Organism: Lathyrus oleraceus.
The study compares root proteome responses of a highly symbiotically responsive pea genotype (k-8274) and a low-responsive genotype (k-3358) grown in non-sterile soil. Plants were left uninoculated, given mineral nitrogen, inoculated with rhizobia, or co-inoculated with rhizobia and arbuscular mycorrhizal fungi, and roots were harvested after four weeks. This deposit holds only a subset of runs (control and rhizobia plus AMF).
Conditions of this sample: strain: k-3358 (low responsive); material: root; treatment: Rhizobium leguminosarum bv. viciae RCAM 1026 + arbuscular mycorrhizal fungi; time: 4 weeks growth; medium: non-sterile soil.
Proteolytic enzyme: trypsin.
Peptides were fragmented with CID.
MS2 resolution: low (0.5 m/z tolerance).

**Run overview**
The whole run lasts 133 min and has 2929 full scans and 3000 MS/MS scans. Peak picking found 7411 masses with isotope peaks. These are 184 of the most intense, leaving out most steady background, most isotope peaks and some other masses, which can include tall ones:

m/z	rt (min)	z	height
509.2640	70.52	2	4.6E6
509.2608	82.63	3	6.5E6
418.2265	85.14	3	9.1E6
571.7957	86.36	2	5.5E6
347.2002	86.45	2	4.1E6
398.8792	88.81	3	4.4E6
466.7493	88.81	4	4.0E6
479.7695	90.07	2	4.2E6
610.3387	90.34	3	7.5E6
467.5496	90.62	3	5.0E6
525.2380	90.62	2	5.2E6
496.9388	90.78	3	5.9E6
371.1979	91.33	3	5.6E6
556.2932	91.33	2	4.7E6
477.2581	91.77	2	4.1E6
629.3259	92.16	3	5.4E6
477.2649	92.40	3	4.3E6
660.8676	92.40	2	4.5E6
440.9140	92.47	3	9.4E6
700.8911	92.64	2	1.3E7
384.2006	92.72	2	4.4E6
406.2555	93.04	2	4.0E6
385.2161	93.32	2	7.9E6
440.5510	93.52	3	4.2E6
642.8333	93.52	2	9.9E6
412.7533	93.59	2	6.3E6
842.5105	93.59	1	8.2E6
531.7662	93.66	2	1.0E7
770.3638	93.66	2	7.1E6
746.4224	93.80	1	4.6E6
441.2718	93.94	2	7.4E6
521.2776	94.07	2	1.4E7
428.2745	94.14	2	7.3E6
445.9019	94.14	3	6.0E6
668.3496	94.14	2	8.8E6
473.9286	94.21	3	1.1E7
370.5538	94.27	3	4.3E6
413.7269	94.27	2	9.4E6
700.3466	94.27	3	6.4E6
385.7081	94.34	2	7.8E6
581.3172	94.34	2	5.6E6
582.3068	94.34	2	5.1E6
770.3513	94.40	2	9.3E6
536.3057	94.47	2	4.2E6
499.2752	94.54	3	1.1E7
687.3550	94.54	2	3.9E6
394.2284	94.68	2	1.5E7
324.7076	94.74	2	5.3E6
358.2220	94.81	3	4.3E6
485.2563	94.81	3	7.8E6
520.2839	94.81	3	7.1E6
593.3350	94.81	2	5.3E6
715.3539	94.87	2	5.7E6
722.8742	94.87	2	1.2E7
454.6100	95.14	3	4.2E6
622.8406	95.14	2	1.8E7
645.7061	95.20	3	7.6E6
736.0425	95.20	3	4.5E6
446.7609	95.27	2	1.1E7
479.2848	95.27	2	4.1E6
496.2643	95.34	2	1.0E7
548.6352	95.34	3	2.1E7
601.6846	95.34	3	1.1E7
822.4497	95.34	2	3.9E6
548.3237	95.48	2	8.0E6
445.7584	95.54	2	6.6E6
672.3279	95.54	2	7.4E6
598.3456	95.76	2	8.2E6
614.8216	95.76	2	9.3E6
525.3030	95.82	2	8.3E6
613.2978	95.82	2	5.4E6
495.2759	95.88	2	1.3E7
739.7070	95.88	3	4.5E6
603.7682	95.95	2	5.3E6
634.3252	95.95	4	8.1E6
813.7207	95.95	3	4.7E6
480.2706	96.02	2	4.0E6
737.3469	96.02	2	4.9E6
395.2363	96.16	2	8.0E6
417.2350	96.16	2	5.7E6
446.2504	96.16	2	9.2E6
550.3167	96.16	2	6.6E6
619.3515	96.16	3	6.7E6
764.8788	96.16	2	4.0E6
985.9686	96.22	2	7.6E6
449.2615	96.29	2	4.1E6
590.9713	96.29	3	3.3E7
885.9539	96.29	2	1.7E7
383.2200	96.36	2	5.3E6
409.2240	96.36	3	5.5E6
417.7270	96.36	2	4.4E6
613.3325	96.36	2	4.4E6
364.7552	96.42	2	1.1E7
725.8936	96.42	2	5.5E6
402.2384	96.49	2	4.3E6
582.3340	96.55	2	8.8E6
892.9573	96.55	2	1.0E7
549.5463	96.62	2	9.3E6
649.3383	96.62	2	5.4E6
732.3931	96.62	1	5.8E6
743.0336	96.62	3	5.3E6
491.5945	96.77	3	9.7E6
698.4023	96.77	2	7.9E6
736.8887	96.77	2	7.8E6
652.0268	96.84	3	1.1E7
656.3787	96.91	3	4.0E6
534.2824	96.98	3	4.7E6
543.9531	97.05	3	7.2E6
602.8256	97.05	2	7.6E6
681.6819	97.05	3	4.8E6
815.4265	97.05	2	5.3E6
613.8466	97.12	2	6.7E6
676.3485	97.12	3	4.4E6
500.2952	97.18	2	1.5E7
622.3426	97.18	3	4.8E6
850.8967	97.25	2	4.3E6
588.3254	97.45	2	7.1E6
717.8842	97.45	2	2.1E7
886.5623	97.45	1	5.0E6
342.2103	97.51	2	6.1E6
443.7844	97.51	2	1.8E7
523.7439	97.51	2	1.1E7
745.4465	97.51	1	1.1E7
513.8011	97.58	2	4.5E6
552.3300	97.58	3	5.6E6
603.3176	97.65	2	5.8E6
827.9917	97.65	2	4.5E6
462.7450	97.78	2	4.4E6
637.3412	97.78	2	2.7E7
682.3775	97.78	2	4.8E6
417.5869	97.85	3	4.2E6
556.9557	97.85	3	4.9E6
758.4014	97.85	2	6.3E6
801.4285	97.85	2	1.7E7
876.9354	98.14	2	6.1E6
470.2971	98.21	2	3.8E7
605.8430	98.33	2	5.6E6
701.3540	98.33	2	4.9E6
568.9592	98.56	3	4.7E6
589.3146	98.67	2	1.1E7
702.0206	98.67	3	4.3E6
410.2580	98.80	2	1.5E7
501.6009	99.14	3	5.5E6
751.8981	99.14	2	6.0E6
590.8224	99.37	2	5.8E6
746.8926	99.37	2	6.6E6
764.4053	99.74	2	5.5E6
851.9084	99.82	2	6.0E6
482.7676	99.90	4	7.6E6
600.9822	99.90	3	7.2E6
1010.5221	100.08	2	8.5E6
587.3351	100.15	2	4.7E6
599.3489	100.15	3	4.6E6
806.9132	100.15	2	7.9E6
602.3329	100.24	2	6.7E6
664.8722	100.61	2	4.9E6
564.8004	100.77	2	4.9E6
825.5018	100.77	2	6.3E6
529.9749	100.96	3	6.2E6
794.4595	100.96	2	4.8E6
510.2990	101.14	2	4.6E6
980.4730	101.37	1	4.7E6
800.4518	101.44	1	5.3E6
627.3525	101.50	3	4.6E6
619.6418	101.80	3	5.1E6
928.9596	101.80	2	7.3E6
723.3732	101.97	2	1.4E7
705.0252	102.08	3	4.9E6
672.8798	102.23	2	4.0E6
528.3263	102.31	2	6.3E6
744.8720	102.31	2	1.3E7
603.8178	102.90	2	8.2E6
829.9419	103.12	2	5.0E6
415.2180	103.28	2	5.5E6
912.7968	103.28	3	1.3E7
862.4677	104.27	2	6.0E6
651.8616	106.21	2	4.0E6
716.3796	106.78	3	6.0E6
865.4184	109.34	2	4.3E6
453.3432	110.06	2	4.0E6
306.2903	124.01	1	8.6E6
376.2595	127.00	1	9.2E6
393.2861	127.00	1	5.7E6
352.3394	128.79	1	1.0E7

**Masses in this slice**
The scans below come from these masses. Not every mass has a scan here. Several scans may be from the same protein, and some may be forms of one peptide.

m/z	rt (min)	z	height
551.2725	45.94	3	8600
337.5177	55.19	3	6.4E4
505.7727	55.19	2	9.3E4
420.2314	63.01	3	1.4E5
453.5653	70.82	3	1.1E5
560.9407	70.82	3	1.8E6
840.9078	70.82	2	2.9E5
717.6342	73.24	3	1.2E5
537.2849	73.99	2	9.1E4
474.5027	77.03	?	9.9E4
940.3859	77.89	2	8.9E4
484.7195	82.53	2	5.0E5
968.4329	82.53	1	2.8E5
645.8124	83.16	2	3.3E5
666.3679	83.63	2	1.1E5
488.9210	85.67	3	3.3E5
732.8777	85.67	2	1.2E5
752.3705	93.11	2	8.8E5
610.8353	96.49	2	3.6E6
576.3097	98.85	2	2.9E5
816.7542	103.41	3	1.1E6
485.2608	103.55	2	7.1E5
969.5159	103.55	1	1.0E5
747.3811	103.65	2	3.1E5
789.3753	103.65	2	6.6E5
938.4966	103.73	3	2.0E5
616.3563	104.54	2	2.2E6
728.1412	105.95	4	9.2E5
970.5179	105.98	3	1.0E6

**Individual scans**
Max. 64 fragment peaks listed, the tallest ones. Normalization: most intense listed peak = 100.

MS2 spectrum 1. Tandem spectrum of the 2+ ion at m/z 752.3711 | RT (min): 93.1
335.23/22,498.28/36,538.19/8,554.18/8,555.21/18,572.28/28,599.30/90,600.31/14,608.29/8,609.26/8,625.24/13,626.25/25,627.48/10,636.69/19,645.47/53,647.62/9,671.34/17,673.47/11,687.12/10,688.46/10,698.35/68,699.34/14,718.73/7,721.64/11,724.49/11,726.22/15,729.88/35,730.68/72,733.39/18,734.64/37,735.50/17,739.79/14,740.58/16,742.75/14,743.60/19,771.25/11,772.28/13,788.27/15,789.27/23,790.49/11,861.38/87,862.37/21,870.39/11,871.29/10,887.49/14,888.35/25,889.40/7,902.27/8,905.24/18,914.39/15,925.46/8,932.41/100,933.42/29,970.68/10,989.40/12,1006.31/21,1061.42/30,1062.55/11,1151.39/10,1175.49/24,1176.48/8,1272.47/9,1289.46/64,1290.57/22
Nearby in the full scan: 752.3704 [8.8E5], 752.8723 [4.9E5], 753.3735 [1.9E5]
Leading candidate: TLNNEAYVTYSTK - confident
Identified fragments: 335.23 y3; 498.28 y4; 599.30 y5; 698.35 y6; 861.38 y7; 932.41 y8; 1061.42 y9; 1175.49 y10; 1289.46 y11; 645.47 y11 2+; 572.28 b5; 905.24 b8; 1006.31 b9; 914.39 y8-H2O; 554.18 b5-H2O; 555.21 b5-NH3; 625.24 b6-H2O; 626.25 b6-NH3; 788.27 b7-H2O; 789.27 b7-NH3; 887.49 b8-H2O; 888.35 b8-NH3; 989.40 b9-NH3; 1151.39 b10-H2O; 743.60 p-H2O 2+; 600.31 y5 M+1; 699.34 y6 M+1; 862.37 y7 M+1; 889.40 b8-NH3 M+1; 933.42 y8 M+1; 1062.55 y9 M+1; 1176.48 y10 M+1; 1290.57 y11 M+1

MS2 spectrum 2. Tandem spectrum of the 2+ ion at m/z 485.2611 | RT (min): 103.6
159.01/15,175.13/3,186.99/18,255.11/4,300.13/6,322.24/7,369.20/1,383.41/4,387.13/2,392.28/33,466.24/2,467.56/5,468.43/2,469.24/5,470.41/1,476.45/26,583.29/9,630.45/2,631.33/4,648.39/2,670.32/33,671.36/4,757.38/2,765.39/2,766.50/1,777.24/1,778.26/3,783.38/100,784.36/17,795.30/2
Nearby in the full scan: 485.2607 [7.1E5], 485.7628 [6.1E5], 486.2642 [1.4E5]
Leading candidate: SVLSNFFR - confident
Identified fragments: 175.13 y1; 322.24 y2; 469.24 y3; 583.29 y4; 670.32 y5; 783.38 y6; 392.28 y6 2+; 186.99 b2; 300.13 b3; 387.13 b4; 648.39 b6; 795.30 b7; 765.39 y6-H2O; 369.20 b4-H2O; 631.33 b6-NH3; 778.26 b7-NH3; 159.01 a2; 476.45 p-H2O 2+; 470.41 y3 M+1; 671.36 y5 M+1; 784.36 y6 M+1

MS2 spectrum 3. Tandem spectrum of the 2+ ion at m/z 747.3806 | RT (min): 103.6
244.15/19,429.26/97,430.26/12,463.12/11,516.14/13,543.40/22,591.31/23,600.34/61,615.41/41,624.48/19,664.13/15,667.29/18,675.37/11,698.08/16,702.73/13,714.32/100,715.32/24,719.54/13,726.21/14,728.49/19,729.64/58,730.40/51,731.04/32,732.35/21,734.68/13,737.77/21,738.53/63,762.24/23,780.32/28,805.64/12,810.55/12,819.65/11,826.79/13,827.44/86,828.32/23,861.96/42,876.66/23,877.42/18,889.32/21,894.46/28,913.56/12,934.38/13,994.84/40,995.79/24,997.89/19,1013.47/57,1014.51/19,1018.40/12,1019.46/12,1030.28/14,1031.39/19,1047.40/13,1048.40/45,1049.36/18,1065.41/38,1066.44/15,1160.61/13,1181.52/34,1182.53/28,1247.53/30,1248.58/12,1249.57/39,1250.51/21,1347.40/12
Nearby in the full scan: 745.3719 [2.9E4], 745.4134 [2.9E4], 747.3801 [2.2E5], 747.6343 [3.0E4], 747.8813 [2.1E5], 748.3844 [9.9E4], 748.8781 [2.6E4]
Leading candidate: VFSFWLNGNPNAK - confident
Identified fragments: 429.26 y4; 543.40 y5; 600.34 y6; 714.32 y7; 827.44 y8; 1013.47 y9; 1160.61 y10; 1247.53 y11; 624.48 y11 2+; 698.08 y12 2+; 667.29 b5; 780.32 b6; 894.46 b7; 1065.41 b9; 463.12 b4-H2O; 934.38 b8-NH3; 1047.40 b9-H2O; 738.53 p-H2O 2+; 430.26 y4 M+1; 715.32 y7 M+1; 828.32 y8 M+1; 1014.51 y9 M+1; 1066.44 b9 M+1; 1248.58 y11 M+1

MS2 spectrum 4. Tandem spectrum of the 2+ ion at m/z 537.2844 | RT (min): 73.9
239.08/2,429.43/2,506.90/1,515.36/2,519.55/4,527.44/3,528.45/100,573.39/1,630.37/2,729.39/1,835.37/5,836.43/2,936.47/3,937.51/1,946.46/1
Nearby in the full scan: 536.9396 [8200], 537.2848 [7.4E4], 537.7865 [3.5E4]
Leading candidate: HTYVPVTEK - probable
Identified fragments: 835.37 y7; 936.47 y8; 239.08 b2; 528.45 p-H2O 2+; 836.43 y7 M+1; 937.51 y8 M+1

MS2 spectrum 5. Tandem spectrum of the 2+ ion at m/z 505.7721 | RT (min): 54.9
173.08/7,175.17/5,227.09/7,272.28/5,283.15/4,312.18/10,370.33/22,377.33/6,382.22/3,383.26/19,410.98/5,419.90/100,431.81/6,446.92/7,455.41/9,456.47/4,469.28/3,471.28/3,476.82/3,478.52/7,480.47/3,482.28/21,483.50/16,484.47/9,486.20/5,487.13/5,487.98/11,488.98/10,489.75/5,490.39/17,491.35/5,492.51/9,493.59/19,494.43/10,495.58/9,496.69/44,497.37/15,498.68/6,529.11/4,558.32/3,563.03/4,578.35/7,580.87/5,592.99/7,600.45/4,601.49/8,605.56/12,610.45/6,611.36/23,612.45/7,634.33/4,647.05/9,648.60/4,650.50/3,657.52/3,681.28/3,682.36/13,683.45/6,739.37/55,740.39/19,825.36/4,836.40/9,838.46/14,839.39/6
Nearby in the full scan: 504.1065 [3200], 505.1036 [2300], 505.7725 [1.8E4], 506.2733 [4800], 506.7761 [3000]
Leading candidate: TAVGAEVAHR - confident
Identified fragments: 175.17 y1; 312.18 y2; 383.26 y3; 482.28 y4; 611.36 y5; 682.36 y6; 739.37 y7; 370.33 y7 2+; 838.46 y8; 419.90 y8 2+; 455.41 y9 2+; 173.08 b2; 272.28 b3; 836.40 b9; 382.22 b5-H2O; 681.28 b8-H2O; 496.69 p-H2O 2+; 612.45 y5 M+1; 683.45 y6 M+1; 740.39 y7 M+1; 839.39 y8 M+1

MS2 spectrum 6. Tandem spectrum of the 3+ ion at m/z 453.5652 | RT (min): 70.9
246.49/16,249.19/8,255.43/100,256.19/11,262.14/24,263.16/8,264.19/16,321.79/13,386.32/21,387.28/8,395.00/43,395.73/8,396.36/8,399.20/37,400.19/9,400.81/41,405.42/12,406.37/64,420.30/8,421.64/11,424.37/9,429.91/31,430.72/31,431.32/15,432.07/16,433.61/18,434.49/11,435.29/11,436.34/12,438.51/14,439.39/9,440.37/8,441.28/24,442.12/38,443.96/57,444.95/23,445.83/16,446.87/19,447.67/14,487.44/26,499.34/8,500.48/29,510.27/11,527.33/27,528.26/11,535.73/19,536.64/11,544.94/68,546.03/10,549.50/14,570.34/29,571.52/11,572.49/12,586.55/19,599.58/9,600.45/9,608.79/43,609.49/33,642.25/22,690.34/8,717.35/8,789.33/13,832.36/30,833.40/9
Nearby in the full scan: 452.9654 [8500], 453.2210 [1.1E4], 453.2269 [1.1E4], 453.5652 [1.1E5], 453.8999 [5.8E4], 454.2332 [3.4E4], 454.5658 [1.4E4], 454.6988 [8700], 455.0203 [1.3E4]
Leading candidate: AAKDIAFDQHSR - confident
Identified fragments: 262.14 y2; 399.20 y3; 527.33 y4; 642.25 y5; 321.79 y5 2+; 789.33 y6; 395.00 y6 2+; 487.44 y8 2+; 544.94 y9 2+; 608.79 y10 2+; 406.37 y10 3+; 429.91 y11 3+; 499.34 b5; 570.34 b6; 717.35 b7; 832.36 b8; 549.50 b10 2+; 510.27 y4-NH3; 386.32 b4 or y6-H2O 2+; 400.19 y3 M+1; 528.26 y4 M+1; 571.52 b6 M+1; 833.40 b8 M+1

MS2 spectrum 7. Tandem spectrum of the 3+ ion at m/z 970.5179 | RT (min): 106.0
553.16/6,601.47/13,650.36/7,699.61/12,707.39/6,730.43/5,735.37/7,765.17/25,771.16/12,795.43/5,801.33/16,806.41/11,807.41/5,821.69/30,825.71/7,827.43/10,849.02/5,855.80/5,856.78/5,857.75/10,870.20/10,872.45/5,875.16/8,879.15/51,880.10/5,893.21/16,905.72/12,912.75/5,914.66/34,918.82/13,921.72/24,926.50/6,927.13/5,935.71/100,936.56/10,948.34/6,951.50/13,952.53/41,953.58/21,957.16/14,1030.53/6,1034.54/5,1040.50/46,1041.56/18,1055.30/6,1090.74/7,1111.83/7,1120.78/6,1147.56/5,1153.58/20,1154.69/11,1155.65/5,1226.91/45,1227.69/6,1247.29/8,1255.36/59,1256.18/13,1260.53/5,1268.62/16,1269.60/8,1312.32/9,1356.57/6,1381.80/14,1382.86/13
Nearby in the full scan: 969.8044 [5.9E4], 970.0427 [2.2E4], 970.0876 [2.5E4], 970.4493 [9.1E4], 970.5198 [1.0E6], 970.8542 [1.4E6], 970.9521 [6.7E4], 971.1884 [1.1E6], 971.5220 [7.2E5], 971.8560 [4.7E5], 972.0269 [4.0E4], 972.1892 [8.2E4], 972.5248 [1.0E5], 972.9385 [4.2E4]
Leading candidate: GVMLGPDQHVILHMLDIAPAAEALNGVK - confident
Identified fragments: 601.47 y6; 730.43 y7; 801.33 y8; 872.45 y9; 1040.50 y11; 1153.58 y12; 1268.62 y13; 1381.80 y14; 1120.78 y21 2+; 1226.91 y23 2+; 1255.36 y24 2+; 918.82 y26 3+; 1034.54 b10; 1147.56 b11; 1260.53 b12; 699.61 b13 2+; 765.17 b14 2+; 821.69 b15 2+; 879.15 b16 2+; 935.71 b17 2+; 1090.74 b21 2+; 1247.29 b24 2+; 952.53 y10-NH3; 951.50 y10-H2O or y27 3+; 953.58 y10-NH3 M+1; 1041.56 y11 M+1; 1154.69 y12 M+1; 1269.60 y13 M+1; 1382.86 y14 M+1

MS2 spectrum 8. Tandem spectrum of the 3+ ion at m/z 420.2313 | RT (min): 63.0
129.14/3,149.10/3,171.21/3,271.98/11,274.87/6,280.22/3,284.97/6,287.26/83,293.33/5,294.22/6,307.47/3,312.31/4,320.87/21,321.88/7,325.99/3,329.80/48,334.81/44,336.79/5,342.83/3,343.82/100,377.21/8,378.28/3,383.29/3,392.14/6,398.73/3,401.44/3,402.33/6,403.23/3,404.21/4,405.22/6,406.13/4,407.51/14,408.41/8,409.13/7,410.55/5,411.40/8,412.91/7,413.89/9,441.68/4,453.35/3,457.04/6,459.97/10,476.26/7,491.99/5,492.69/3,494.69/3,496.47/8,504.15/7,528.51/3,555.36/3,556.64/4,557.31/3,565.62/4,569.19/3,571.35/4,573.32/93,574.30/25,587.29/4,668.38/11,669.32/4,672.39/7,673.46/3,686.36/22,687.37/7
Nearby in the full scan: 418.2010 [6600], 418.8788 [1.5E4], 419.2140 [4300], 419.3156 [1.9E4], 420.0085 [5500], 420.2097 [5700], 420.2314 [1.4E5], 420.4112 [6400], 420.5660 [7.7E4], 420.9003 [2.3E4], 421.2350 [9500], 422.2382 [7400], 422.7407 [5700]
Leading candidate: GKHTYVPVTEK - confident
Identified fragments: 377.21 y3; 476.26 y4; 573.32 y5; 287.26 y5 2+; 672.39 y6; 587.29 b5; 686.36 b6; 343.82 b6 2+; 129.14 y1-H2O; 459.97 y8-H2O 2+; 668.38 b6-H2O; 334.81 b6-H2O 2+; 574.30 y5 M+1; 673.46 y6 M+1; 687.37 b6 M+1

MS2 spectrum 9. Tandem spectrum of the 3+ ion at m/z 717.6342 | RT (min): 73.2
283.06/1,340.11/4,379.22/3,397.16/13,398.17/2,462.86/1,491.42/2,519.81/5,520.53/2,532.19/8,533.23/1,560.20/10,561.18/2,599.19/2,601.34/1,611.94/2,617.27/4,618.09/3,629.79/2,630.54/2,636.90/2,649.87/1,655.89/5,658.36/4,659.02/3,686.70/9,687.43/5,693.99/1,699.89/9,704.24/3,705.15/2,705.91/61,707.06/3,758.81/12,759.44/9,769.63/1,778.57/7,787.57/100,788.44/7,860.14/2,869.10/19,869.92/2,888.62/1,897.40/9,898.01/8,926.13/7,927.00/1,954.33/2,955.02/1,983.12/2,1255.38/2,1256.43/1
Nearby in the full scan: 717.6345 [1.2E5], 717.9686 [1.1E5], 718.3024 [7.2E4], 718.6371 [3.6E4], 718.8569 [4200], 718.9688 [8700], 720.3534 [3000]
Leading candidate: EGGGGGYGSGGGGYGGGGYGGSRDR - confident
Identified fragments: 629.79 y13 2+; 658.36 y14 2+; 686.70 y15 2+; 758.81 y17 2+; 787.57 y18 2+; 869.10 y19 2+; 897.40 y20 2+; 926.13 y21 2+; 636.90 y22 3+; 983.12 y23 2+; 655.89 y23 3+; 340.11 b5-H2O; 397.16 b6-H2O; 560.20 b7-H2O; 617.27 b8-H2O; 704.24 b9-H2O; 398.17 b6-H2O M+1; 561.18 b7-H2O M+1; 705.15 b9-H2O M+1

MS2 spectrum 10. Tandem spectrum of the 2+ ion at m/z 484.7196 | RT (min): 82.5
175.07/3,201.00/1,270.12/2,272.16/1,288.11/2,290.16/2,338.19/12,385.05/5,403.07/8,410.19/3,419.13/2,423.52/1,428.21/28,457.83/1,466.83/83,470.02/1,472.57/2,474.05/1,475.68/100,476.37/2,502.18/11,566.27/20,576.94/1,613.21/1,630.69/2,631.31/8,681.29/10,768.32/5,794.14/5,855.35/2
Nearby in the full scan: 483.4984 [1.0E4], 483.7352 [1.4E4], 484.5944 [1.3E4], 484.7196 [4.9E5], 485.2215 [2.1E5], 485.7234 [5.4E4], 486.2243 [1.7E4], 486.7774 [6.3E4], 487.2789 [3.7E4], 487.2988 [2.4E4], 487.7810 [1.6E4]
Leading candidate: [Acetyl]-ASSDVEYR - confident
Identified fragments: 175.07 y1; 338.19 y2; 566.27 y4; 681.29 y5; 768.32 y6; 428.21 y7 2+; 288.11 b3; 403.07 b4; 502.18 b5; 631.31 b6; 419.13 y7-H2O 2+; 270.12 b3-H2O; 385.05 b4-H2O; 613.21 b6-H2O; 475.68 p-H2O 2+

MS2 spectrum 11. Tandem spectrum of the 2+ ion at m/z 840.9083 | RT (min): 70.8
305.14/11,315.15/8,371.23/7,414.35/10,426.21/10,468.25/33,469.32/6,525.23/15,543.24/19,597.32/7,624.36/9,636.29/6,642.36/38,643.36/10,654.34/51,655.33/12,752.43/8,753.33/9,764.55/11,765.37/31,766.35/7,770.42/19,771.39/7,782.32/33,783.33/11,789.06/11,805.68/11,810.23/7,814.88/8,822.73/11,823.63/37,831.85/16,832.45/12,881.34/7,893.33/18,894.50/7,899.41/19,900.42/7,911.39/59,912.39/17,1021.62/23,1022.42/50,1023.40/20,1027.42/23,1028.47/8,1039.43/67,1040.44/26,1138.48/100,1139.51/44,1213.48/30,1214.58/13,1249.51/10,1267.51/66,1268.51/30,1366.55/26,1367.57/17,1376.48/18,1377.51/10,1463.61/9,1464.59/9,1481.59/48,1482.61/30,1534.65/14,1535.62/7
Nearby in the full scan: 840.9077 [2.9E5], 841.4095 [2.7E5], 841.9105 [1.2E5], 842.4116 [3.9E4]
Leading candidate: AKDVEVQEQGEYSAK - confident
Identified fragments: 305.14 y3; 468.25 y4; 597.32 y5; 654.34 y6; 782.32 y7; 911.39 y8; 1039.43 y9; 1138.48 y10; 1267.51 y11; 1366.55 y12; 1481.59 y13; 805.68 y14 2+; 315.15 b3; 414.35 b4; 543.24 b5; 642.36 b6; 770.42 b7; 899.41 b8; 1027.42 b9; 1213.48 b11; 1376.48 b12; 1463.61 b13; 1534.65 b14; 636.29 y6-H2O; 893.33 y8-H2O; 1022.42 y9-NH3; 1249.51 y11-H2O; 1464.59 y13-NH3; 525.23 b5-H2O; 624.36 b6-H2O; 752.43 b7-H2O; 753.33 b7-NH3; 881.34 b8-H2O; 831.85 p-H2O 2+; 469.32 y4 M+1; 643.36 b6 M+1; 655.33 y6 M+1; 771.39 b7 M+1; 783.33 y7 M+1; 894.50 y8-H2O M+1; 900.42 b8 M+1; 912.39 y8 M+1; 1023.40 y9-NH3 M+1; 1028.47 b9 M+1; 1040.44 y9 M+1; 1139.51 y10 M+1; 1214.58 b11 M+1; 1268.51 y11 M+1; 1367.57 y12 M+1; 1377.51 b12 M+1; 1482.61 y13 M+1; 1535.62 b14 M+1

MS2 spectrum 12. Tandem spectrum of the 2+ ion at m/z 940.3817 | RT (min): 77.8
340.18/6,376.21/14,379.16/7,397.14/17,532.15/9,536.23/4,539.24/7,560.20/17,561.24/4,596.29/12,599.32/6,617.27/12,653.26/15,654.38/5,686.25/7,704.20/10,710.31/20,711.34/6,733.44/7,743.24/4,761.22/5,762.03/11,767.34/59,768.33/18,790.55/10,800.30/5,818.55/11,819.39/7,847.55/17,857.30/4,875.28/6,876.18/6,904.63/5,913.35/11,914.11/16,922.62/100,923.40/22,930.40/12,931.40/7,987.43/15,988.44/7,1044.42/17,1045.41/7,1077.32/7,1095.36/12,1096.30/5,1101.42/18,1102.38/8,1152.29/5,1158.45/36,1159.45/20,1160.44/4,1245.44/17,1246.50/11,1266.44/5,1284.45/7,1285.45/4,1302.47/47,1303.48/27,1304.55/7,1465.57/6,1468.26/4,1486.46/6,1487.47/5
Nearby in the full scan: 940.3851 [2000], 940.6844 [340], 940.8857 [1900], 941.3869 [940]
Compared with scan 9, this peptide measures about 271.13 Da lighter. Shifted by that mass, divided by the ion's charge: that scan's y19 2+ to 733.44 (y17 2+ here), y20 2+ to 762.03 (y18 2+ here), y21 2+ to 790.55 (y19 2+ here), y23 2+ to 847.55 (y21 2+ here).
Leading candidate: EGGGGGYGSGGGGYGGGGYGGSR - confident
Identified fragments: 376.21 y4; 539.24 y5; 596.29 y6; 653.26 y7; 710.31 y8; 767.34 y9; 930.40 y10; 987.43 y11; 1044.42 y12; 1101.42 y13; 1158.45 y14; 1245.44 y15; 1302.47 y16; 1465.57 y17; 733.44 y17 2+; 762.03 y18 2+; 790.55 y19 2+; 847.55 y21 2+; 1284.45 b17; 913.35 y10-NH3; 340.18 b5-H2O; 397.14 b6-H2O; 560.20 b7-H2O; 617.27 b8-H2O; 704.20 b9-H2O; 761.22 b10-H2O; 875.28 b12-H2O; 1095.36 b14-H2O; 1266.44 b17-H2O; 1486.46 b19-H2O; 561.24 b7-H2O M+1; 654.38 y7 M+1; 711.34 y8 M+1; 768.33 y9 M+1; 988.44 y11 M+1; 1045.41 y12 M+1; 1096.30 b14-H2O M+1; 1102.38 y13 M+1; 1159.45 y14 M+1; 1246.50 y15 M+1; 1303.48 y16 M+1; 1487.47 b19-H2O M+1

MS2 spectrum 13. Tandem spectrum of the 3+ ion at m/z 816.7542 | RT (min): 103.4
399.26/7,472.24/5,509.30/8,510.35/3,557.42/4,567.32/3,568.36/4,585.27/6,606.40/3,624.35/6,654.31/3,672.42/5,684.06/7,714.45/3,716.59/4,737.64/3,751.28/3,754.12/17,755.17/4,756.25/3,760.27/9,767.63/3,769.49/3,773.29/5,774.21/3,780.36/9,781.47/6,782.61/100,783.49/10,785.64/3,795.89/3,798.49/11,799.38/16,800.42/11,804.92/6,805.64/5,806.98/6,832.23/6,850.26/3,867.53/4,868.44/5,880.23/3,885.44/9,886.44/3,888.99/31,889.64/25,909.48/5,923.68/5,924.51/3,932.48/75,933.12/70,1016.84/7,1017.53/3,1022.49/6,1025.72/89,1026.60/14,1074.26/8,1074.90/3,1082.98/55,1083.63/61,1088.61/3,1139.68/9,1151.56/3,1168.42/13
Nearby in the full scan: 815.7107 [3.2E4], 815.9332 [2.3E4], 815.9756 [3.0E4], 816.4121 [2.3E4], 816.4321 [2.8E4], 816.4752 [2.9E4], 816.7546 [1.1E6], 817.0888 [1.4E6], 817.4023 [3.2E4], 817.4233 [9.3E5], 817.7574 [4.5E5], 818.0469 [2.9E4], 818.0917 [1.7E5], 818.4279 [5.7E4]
Leading candidate: LGIDWSNVGNQLELEGVDSFKK - confident
Identified fragments: 509.30 y4; 624.35 y5; 780.36 y7; 909.48 y8; 1022.49 y9; 754.12 y13 2+; 782.61 y14 2+; 888.99 y16 2+; 932.48 y17 2+; 1025.72 y18 2+; 1082.98 y19 2+; 1139.68 y20 2+; 760.27 y20 3+; 1168.42 y21 2+; 399.26 b4; 585.27 b5; 672.42 b6; 885.44 b8; 567.32 b5-H2O; 654.31 b6-H2O; 868.44 b8-NH3; 510.35 y4 M+1; 781.47 y7 M+1; 886.44 b8 M+1

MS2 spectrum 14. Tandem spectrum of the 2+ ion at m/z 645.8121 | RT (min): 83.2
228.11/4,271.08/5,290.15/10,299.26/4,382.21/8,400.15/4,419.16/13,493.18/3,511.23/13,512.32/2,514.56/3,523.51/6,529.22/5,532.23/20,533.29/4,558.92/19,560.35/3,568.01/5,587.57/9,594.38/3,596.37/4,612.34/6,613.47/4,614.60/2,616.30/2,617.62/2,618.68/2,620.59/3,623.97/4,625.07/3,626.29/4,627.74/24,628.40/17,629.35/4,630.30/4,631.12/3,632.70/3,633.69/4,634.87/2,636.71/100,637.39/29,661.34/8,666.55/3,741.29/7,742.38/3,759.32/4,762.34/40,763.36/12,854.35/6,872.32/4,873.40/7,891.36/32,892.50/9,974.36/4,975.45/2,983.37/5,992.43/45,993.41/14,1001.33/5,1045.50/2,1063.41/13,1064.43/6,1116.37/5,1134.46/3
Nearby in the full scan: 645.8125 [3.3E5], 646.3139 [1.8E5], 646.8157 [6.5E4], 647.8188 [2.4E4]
Leading candidate: VGAATETELEDR - confident
Identified fragments: 290.15 y2; 419.16 y3; 532.23 y4; 661.34 y5; 762.34 y6; 891.36 y7; 992.43 y8; 1063.41 y9; 1134.46 y10; 596.37 y11 2+; 228.11 b3; 299.26 b4; 400.15 b5; 529.22 b6; 630.30 b7; 759.32 b8; 872.32 b9; 873.40 y7-H2O; 974.36 y8-H2O; 1045.50 y9-H2O; 558.92 y10-H2O 2+; 382.21 b5-H2O; 511.23 b6-H2O; 612.34 b7-H2O; 741.29 b8-H2O; 854.35 b9-H2O; 983.37 b10-H2O; 271.08 a4; 636.71 p-H2O 2+; 512.32 b6-H2O M+1; 533.29 y4 M+1; 742.38 b8-H2O M+1; 763.36 y6 M+1; 892.50 y7 M+1; 993.41 y8 M+1; 1064.43 y9 M+1

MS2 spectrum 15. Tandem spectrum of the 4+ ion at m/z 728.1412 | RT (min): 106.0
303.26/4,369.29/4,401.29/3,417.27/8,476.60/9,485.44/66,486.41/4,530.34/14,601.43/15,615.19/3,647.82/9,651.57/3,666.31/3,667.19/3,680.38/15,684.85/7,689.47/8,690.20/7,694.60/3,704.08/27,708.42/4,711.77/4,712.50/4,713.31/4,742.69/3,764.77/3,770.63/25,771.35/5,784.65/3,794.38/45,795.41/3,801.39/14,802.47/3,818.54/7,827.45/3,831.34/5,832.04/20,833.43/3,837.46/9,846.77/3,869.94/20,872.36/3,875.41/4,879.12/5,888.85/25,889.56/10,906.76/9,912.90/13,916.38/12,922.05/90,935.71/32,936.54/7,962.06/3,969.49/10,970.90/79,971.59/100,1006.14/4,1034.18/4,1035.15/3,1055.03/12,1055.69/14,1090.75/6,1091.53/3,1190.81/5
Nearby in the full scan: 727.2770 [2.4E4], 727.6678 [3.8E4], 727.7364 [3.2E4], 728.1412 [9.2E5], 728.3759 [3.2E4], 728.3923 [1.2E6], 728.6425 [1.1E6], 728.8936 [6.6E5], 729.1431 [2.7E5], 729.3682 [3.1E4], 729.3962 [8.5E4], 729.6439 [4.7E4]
The same neutral mass as scan 7, at another charge and at about the same time. Shared peaks include scan 7's b16 2+, b17 2+, b21 2+, y6, y8 and y9.
Leading candidate: GVMLGPDQHVILHMLDIAPAAEALNGVK - confident
Identified fragments: 303.26 y3; 417.27 y4; 530.34 y5; 601.43 y6; 801.39 y8; 872.36 y9; 969.49 y10; 485.44 y10 2+; 837.46 y24 3+; 879.12 b16 2+; 935.71 b17 2+; 970.90 b18 2+; 647.82 b18 3+; 680.38 b19 3+; 1055.03 b20 2+; 704.08 b20 3+; 1090.75 b21 2+; 770.63 b22 3+; 1190.81 b23 2+; 794.38 b23 3+; 832.04 b24 3+; 888.85 b26 3+; 922.05 b27 3+; 712.50 y7-H2O; 869.94 b16-H2O 2+ or b25 3+; 802.47 y8 M+1

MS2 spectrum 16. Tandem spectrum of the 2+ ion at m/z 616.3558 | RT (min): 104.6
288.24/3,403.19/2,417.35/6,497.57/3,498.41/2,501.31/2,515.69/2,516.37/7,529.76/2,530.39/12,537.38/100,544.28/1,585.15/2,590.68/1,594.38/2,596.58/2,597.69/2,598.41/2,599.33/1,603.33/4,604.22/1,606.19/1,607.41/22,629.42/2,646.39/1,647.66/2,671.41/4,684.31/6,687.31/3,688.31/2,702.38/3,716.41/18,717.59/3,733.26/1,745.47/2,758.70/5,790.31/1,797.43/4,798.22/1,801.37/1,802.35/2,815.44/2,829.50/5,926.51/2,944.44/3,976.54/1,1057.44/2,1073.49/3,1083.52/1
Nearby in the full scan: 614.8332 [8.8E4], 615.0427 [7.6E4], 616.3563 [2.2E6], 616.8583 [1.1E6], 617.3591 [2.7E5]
Leading candidate: GTPFISVIELR - confident
Identified fragments: 288.24 y2; 417.35 y3; 530.39 y4; 716.41 y6; 829.50 y7; 1073.49 y9; 537.38 y9 2+; 516.37 b5; 603.33 b6; 702.38 b7; 815.44 b8; 944.44 b9; 684.31 b7-H2O; 797.43 b8-H2O; 607.41 p-H2O 2+; 604.22 b6 M+1; 717.59 y6 M+1

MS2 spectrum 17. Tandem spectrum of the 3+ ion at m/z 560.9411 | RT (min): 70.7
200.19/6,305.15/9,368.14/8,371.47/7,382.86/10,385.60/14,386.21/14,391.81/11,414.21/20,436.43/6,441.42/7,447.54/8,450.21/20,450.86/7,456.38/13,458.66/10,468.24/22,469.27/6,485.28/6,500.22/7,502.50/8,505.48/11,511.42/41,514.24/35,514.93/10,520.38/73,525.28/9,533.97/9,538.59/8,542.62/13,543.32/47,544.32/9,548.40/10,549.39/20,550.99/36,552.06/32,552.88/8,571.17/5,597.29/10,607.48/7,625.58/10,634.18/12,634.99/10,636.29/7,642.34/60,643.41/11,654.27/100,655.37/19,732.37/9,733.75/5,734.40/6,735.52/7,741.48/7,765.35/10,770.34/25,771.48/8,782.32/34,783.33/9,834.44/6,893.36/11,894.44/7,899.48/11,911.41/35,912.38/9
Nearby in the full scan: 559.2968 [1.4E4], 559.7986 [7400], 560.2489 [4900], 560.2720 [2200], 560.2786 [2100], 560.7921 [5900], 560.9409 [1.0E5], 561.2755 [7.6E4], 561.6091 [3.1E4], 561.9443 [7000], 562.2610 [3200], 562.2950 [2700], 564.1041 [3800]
Same neutral mass as scan 11, in a different charge state and at about the same time. The peaks in common include that scan's b7, b8, y3, y4, y5, y6, y7 and y8.
Leading candidate: AKDVEVQEQGEYSAK - confident
Identified fragments: 305.15 y3; 468.24 y4; 597.29 y5; 654.27 y6; 782.32 y7; 391.81 y7 2+; 911.41 y8; 456.38 y8 2+; 520.38 y9 2+; 634.18 y11 2+; 741.48 y13 2+; 414.21 b4; 642.34 b6; 770.34 b7; 385.60 b7 2+; 899.48 b8; 514.24 b9 2+; 542.62 b10 2+; 607.48 b11 2+; 636.29 y6-H2O; 765.35 y7-NH3; 382.86 y7-H2O 2+; 893.36 y8-H2O; 511.42 y9-H2O 2+; 525.28 b5-H2O; 505.48 b9-H2O 2+; 533.97 b10-H2O 2+; 450.21 b8 2+ or y4-H2O; 732.37 b13 2+ or y13-H2O 2+; 469.27 y4 M+1; 643.41 b6 M+1; 655.37 y6 M+1; 771.48 b7 M+1; 783.33 y7 M+1; 894.44 y8-H2O M+1; 912.38 y8 M+1

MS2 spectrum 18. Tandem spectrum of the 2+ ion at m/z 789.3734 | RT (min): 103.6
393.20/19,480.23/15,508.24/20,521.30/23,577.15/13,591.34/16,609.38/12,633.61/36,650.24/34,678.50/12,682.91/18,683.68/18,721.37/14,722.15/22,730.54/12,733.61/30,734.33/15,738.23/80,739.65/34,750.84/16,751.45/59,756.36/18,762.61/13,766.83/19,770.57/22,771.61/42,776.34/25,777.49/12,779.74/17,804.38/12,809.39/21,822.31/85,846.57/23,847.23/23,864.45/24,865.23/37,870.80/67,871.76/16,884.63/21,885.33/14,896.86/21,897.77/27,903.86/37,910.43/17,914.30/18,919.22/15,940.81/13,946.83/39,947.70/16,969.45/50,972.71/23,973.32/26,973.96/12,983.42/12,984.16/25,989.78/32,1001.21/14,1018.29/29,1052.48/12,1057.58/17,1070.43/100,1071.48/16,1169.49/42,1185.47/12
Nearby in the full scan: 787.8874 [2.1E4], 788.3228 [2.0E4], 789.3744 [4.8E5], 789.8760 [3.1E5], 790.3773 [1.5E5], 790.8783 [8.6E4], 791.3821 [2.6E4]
Leading candidate: GFGFVTFATEQSMR - confident
Identified fragments: 393.20 y3; 521.30 y4; 650.24 y5; 751.45 y6; 822.31 y7; 969.45 y8; 1070.43 y9; 1169.49 y10; 508.24 b5; 609.38 b6; 756.36 b7; 1057.58 b10; 1185.47 b11; 1052.48 y9-H2O; 591.34 b6-H2O; 809.39 b8-H2O; 910.43 b9-H2O; 480.23 a5; 1071.48 y9 M+1

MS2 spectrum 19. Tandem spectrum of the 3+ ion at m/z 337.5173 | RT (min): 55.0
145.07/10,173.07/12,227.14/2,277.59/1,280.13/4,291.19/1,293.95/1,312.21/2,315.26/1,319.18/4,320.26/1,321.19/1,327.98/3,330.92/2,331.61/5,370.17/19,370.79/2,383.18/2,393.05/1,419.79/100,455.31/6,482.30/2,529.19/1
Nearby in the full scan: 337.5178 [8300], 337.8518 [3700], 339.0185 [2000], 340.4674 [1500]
The same neutral mass as scan 5, at another charge and at about the same time. The peaks in common include that scan's b2, y4, y7 2+, y8 2+ and y9 2+.
Leading candidate: TAVGAEVAHR - confident
Identified fragments: 482.30 y4; 370.17 y7 2+; 419.79 y8 2+; 280.13 y8 3+; 455.31 y9 2+; 173.07 b2; 529.19 b6; 145.07 a2; 331.61 p-H2O 3+

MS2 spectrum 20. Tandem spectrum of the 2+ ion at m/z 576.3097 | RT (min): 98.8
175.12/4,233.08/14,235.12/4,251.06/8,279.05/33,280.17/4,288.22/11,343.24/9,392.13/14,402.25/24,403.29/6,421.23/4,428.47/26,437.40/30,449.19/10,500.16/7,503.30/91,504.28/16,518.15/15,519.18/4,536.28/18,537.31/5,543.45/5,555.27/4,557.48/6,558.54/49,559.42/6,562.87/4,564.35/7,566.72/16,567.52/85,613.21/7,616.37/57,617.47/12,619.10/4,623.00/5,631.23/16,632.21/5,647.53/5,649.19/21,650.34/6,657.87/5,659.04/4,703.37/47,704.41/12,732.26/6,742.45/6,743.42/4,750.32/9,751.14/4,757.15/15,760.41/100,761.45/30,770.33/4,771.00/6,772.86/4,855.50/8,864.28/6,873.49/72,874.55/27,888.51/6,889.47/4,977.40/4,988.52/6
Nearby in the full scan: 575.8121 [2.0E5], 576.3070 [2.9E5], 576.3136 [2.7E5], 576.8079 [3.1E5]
Leading candidate: YDLGSITNLR - probable
Identified fragments: 175.12 y1; 288.22 y2; 402.25 y3; 503.30 y4; 616.37 y5; 703.37 y6; 760.41 y7; 873.49 y8; 437.40 y8 2+; 988.52 y9; 279.05 b2; 392.13 b3; 449.19 b4; 536.28 b5; 649.19 b6; 750.32 b7; 864.28 b8; 977.40 b9; 343.24 y6-H2O 2+; 742.45 y7-H2O; 855.50 y8-H2O; 428.47 y8-H2O 2+; 518.15 b5-H2O; 631.23 b6-H2O; 732.26 b7-H2O; 251.06 a2; 421.23 a4; 567.52 p-H2O 2+; 403.29 y3 M+1; 504.28 y4 M+1; 519.18 b5-H2O M+1; 537.31 b5 M+1; 617.47 y5 M+1; 632.21 b6-H2O M+1; 650.34 b6 M+1; 704.41 y6 M+1; 751.14 b7 M+1; 761.45 y7 M+1; 874.55 y8 M+1

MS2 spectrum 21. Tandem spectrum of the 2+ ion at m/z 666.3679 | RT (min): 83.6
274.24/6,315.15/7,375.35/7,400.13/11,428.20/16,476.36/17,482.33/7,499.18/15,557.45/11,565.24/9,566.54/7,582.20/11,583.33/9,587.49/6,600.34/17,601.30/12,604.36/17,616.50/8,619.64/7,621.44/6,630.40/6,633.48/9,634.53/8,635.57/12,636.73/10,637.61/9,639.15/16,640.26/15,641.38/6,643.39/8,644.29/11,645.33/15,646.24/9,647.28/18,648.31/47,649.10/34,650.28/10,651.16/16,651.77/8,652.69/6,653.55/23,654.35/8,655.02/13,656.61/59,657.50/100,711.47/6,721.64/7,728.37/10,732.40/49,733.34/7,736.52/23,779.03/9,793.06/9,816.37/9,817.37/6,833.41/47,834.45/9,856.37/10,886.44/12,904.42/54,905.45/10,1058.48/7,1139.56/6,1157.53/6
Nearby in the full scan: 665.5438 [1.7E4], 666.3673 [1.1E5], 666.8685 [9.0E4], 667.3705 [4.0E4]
Leading candidate: VTNIATGAQTTVR - confident
Identified fragments: 274.24 y2; 375.35 y3; 476.36 y4; 604.36 y5; 732.40 y7; 833.41 y8; 904.42 y9; 566.54 y11 2+; 315.15 b3; 428.20 b4; 499.18 b5; 600.34 b6; 728.37 b8; 856.37 b9; 1058.48 b11; 1157.53 b12; 816.37 y8-NH3; 886.44 y9-H2O; 482.33 b5-NH3; 582.20 b6-H2O; 711.47 b8-NH3; 1139.56 b12-H2O; 400.13 a4; 657.50 p-H2O 2+; 733.34 y7 M+1; 817.37 y8-NH3 M+1; 834.45 y8 M+1; 905.45 y9 M+1

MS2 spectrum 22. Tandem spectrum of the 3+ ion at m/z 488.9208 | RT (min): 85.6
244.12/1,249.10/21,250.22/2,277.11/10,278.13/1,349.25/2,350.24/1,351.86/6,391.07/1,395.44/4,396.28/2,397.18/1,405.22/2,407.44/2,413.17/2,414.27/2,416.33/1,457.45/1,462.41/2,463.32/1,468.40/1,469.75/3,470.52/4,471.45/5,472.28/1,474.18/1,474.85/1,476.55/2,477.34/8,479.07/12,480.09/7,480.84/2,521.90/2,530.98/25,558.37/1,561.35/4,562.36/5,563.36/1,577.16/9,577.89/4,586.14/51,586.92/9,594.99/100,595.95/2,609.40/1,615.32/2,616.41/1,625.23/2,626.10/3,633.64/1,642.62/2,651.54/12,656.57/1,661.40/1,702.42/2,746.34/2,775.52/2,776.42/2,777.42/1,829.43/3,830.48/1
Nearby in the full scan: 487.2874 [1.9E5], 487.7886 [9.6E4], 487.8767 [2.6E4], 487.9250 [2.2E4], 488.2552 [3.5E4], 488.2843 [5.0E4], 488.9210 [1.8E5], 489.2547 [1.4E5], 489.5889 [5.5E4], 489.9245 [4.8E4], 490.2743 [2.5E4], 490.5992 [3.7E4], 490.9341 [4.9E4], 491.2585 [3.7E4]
Leading candidate: YLQTQESGWKPK - confident
Identified fragments: 615.32 y5; 351.86 y6 2+; 530.98 y9 2+; 594.99 y10 2+; 651.54 y11 2+; 277.11 b2; 405.22 b3; 249.10 a2; 586.14 y10-H2O 2+ or y10-NH3 2+; 616.41 y5 M+1

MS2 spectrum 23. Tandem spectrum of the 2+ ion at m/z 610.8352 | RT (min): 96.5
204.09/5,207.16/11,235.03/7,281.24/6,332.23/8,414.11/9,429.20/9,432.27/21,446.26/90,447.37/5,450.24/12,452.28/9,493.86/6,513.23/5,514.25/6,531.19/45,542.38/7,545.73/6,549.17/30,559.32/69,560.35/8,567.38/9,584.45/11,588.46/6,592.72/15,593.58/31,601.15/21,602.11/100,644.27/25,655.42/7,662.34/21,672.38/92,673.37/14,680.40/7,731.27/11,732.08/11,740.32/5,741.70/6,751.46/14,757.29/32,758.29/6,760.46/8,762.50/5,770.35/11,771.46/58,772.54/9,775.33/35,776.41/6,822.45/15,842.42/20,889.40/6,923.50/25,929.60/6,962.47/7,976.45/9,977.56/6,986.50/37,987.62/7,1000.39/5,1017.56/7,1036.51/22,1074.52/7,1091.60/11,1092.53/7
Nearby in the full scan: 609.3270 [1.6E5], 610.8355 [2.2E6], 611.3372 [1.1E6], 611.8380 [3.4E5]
Leading candidate: SFGSAVILNQGK - confident
Identified fragments: 204.09 y2; 332.23 y3; 446.26 y4; 559.32 y5; 672.38 y6; 771.46 y7; 842.42 y8; 929.60 y9; 986.50 y10; 493.86 y10 2+; 567.38 y11 2+; 235.03 b2; 450.24 b5; 549.17 b6; 662.34 b7; 775.33 b8; 889.40 b9; 1017.56 b10; 1074.52 b11; 429.20 y4-NH3; 655.42 y6-NH3; 432.27 b5-H2O; 531.19 b6-H2O; 644.27 b7-H2O; 207.16 a2; 602.11 p-H2O 2+; 447.37 y4 M+1; 560.35 y5 M+1; 673.37 y6 M+1; 772.54 y7 M+1; 776.41 b8 M+1; 987.62 y10 M+1

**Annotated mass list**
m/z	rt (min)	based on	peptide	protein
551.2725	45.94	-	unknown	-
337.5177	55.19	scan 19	TAVGAEVAHR	Mitochondrial porin (A0A9D5BGC6)
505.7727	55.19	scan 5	TAVGAEVAHR	Mitochondrial porin (A0A9D5BGC6)
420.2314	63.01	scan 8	GKHTYVPVTEK	Aspartic proteinase (A0A9D4XQI1)
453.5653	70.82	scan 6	AAKDIAFDQHSR	RuBisCO large subunit-binding protein subunit alpha, chloroplastic (P08926)
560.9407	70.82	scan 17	AKDVEVQEQGEYSAK	pip2-1
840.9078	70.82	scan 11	AKDVEVQEQGEYSAK	pip2-1
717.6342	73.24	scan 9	EGGGGGYGSGGGGYGGGGYGGSRDR	RRM domain-containing protein (A0A9D5A092)
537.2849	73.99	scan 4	HTYVPVTEK	Aspartic proteinase (A0A9D4XQI1)
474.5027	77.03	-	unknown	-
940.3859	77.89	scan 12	EGGGGGYGSGGGGYGGGGYGGSR	RRM domain-containing protein (A0A9D5A092)
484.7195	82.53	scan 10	[Acetyl]-ASSDVEYR	RRM domain-containing protein (A0A9D5A092)
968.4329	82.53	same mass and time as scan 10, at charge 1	[Acetyl]-ASSDVEYR	RRM domain-containing protein (A0A9D5A092)
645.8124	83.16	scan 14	VGAATETELEDR	RuBisCO large subunit-binding protein subunit alpha, chloroplastic (P08926)
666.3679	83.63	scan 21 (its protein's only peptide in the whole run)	VTNIATGAQTTVR	Barwin domain-containing protein (A0A9D4WAU0) (rests on one peptide)
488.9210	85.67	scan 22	YLQTQESGWKPK	Calnexin homolog (A0A9D4WNC7)
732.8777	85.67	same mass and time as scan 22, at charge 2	YLQTQESGWKPK	Calnexin homolog (A0A9D4WNC7)
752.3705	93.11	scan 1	TLNNEAYVTYSTK	Malectin-like domain-containing protein (A0A9D5AUW1)
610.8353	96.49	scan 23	SFGSAVILNQGK	pip2-1
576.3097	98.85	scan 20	YDLGSITNLR	Malectin-like domain-containing protein (A0A9D5AUW1)
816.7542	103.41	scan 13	LGIDWSNVGNQLELEGVDSFKK	Transaldolase (A0A9D5B6T3)
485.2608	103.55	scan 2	SVLSNFFR	Malectin-like domain-containing protein (A0A9D5AUW1)
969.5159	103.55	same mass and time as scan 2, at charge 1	SVLSNFFR	Malectin-like domain-containing protein (A0A9D5AUW1)
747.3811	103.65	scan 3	VFSFWLNGNPNAK	Aspartic proteinase (A0A9D4XQI1)
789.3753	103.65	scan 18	GFGFVTFATEQSMR	RRM domain-containing protein (A0A9D5A092)
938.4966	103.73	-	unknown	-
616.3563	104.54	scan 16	GTPFISVIELR	Malectin-like domain-containing protein (A0A9D5AUW1)
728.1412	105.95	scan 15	GVMLGPDQHVILHMLDIAPAAEALNGVK	Malate dehydrogenase (A0A9D5A7Y5)
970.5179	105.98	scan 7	GVMLGPDQHVILHMLDIAPAAEALNGVK	Malate dehydrogenase (A0A9D5A7Y5)

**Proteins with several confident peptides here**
- Scans 1, 2, 16 and 20: 4 peptides of Malectin-like domain-containing protein (KIW84_045978, A0A9D5AUW1). These scans cover residues 164-205 of its 496 residues.
- Scans 3, 4 and 8: 3 peptides of Aspartic proteinase (KIW84_030721, A0A9D4XQI1). These scans cover residues 223-235 and 252-262 of its 509 residues.
- Scans 6 and 14: 2 peptides of RuBisCO large subunit-binding protein subunit alpha, chloroplastic (P08926). These scans cover residues 48-59 and 426-437 of its 587 residues.
- Scans 9, 10, 12 and 18: 4 peptides of RRM domain-containing protein (KIW84_074274, A0A9D5A092). These scans cover residues 2-9, 50-63 and 120-144 of its 168 residues.
- Scans 11, 17 and 23: 2 peptides of Aquaporin PIP2-7 (pip2-1, Q9XGG8). These scans cover residues 2-16 and 232-243 of its 285 residues.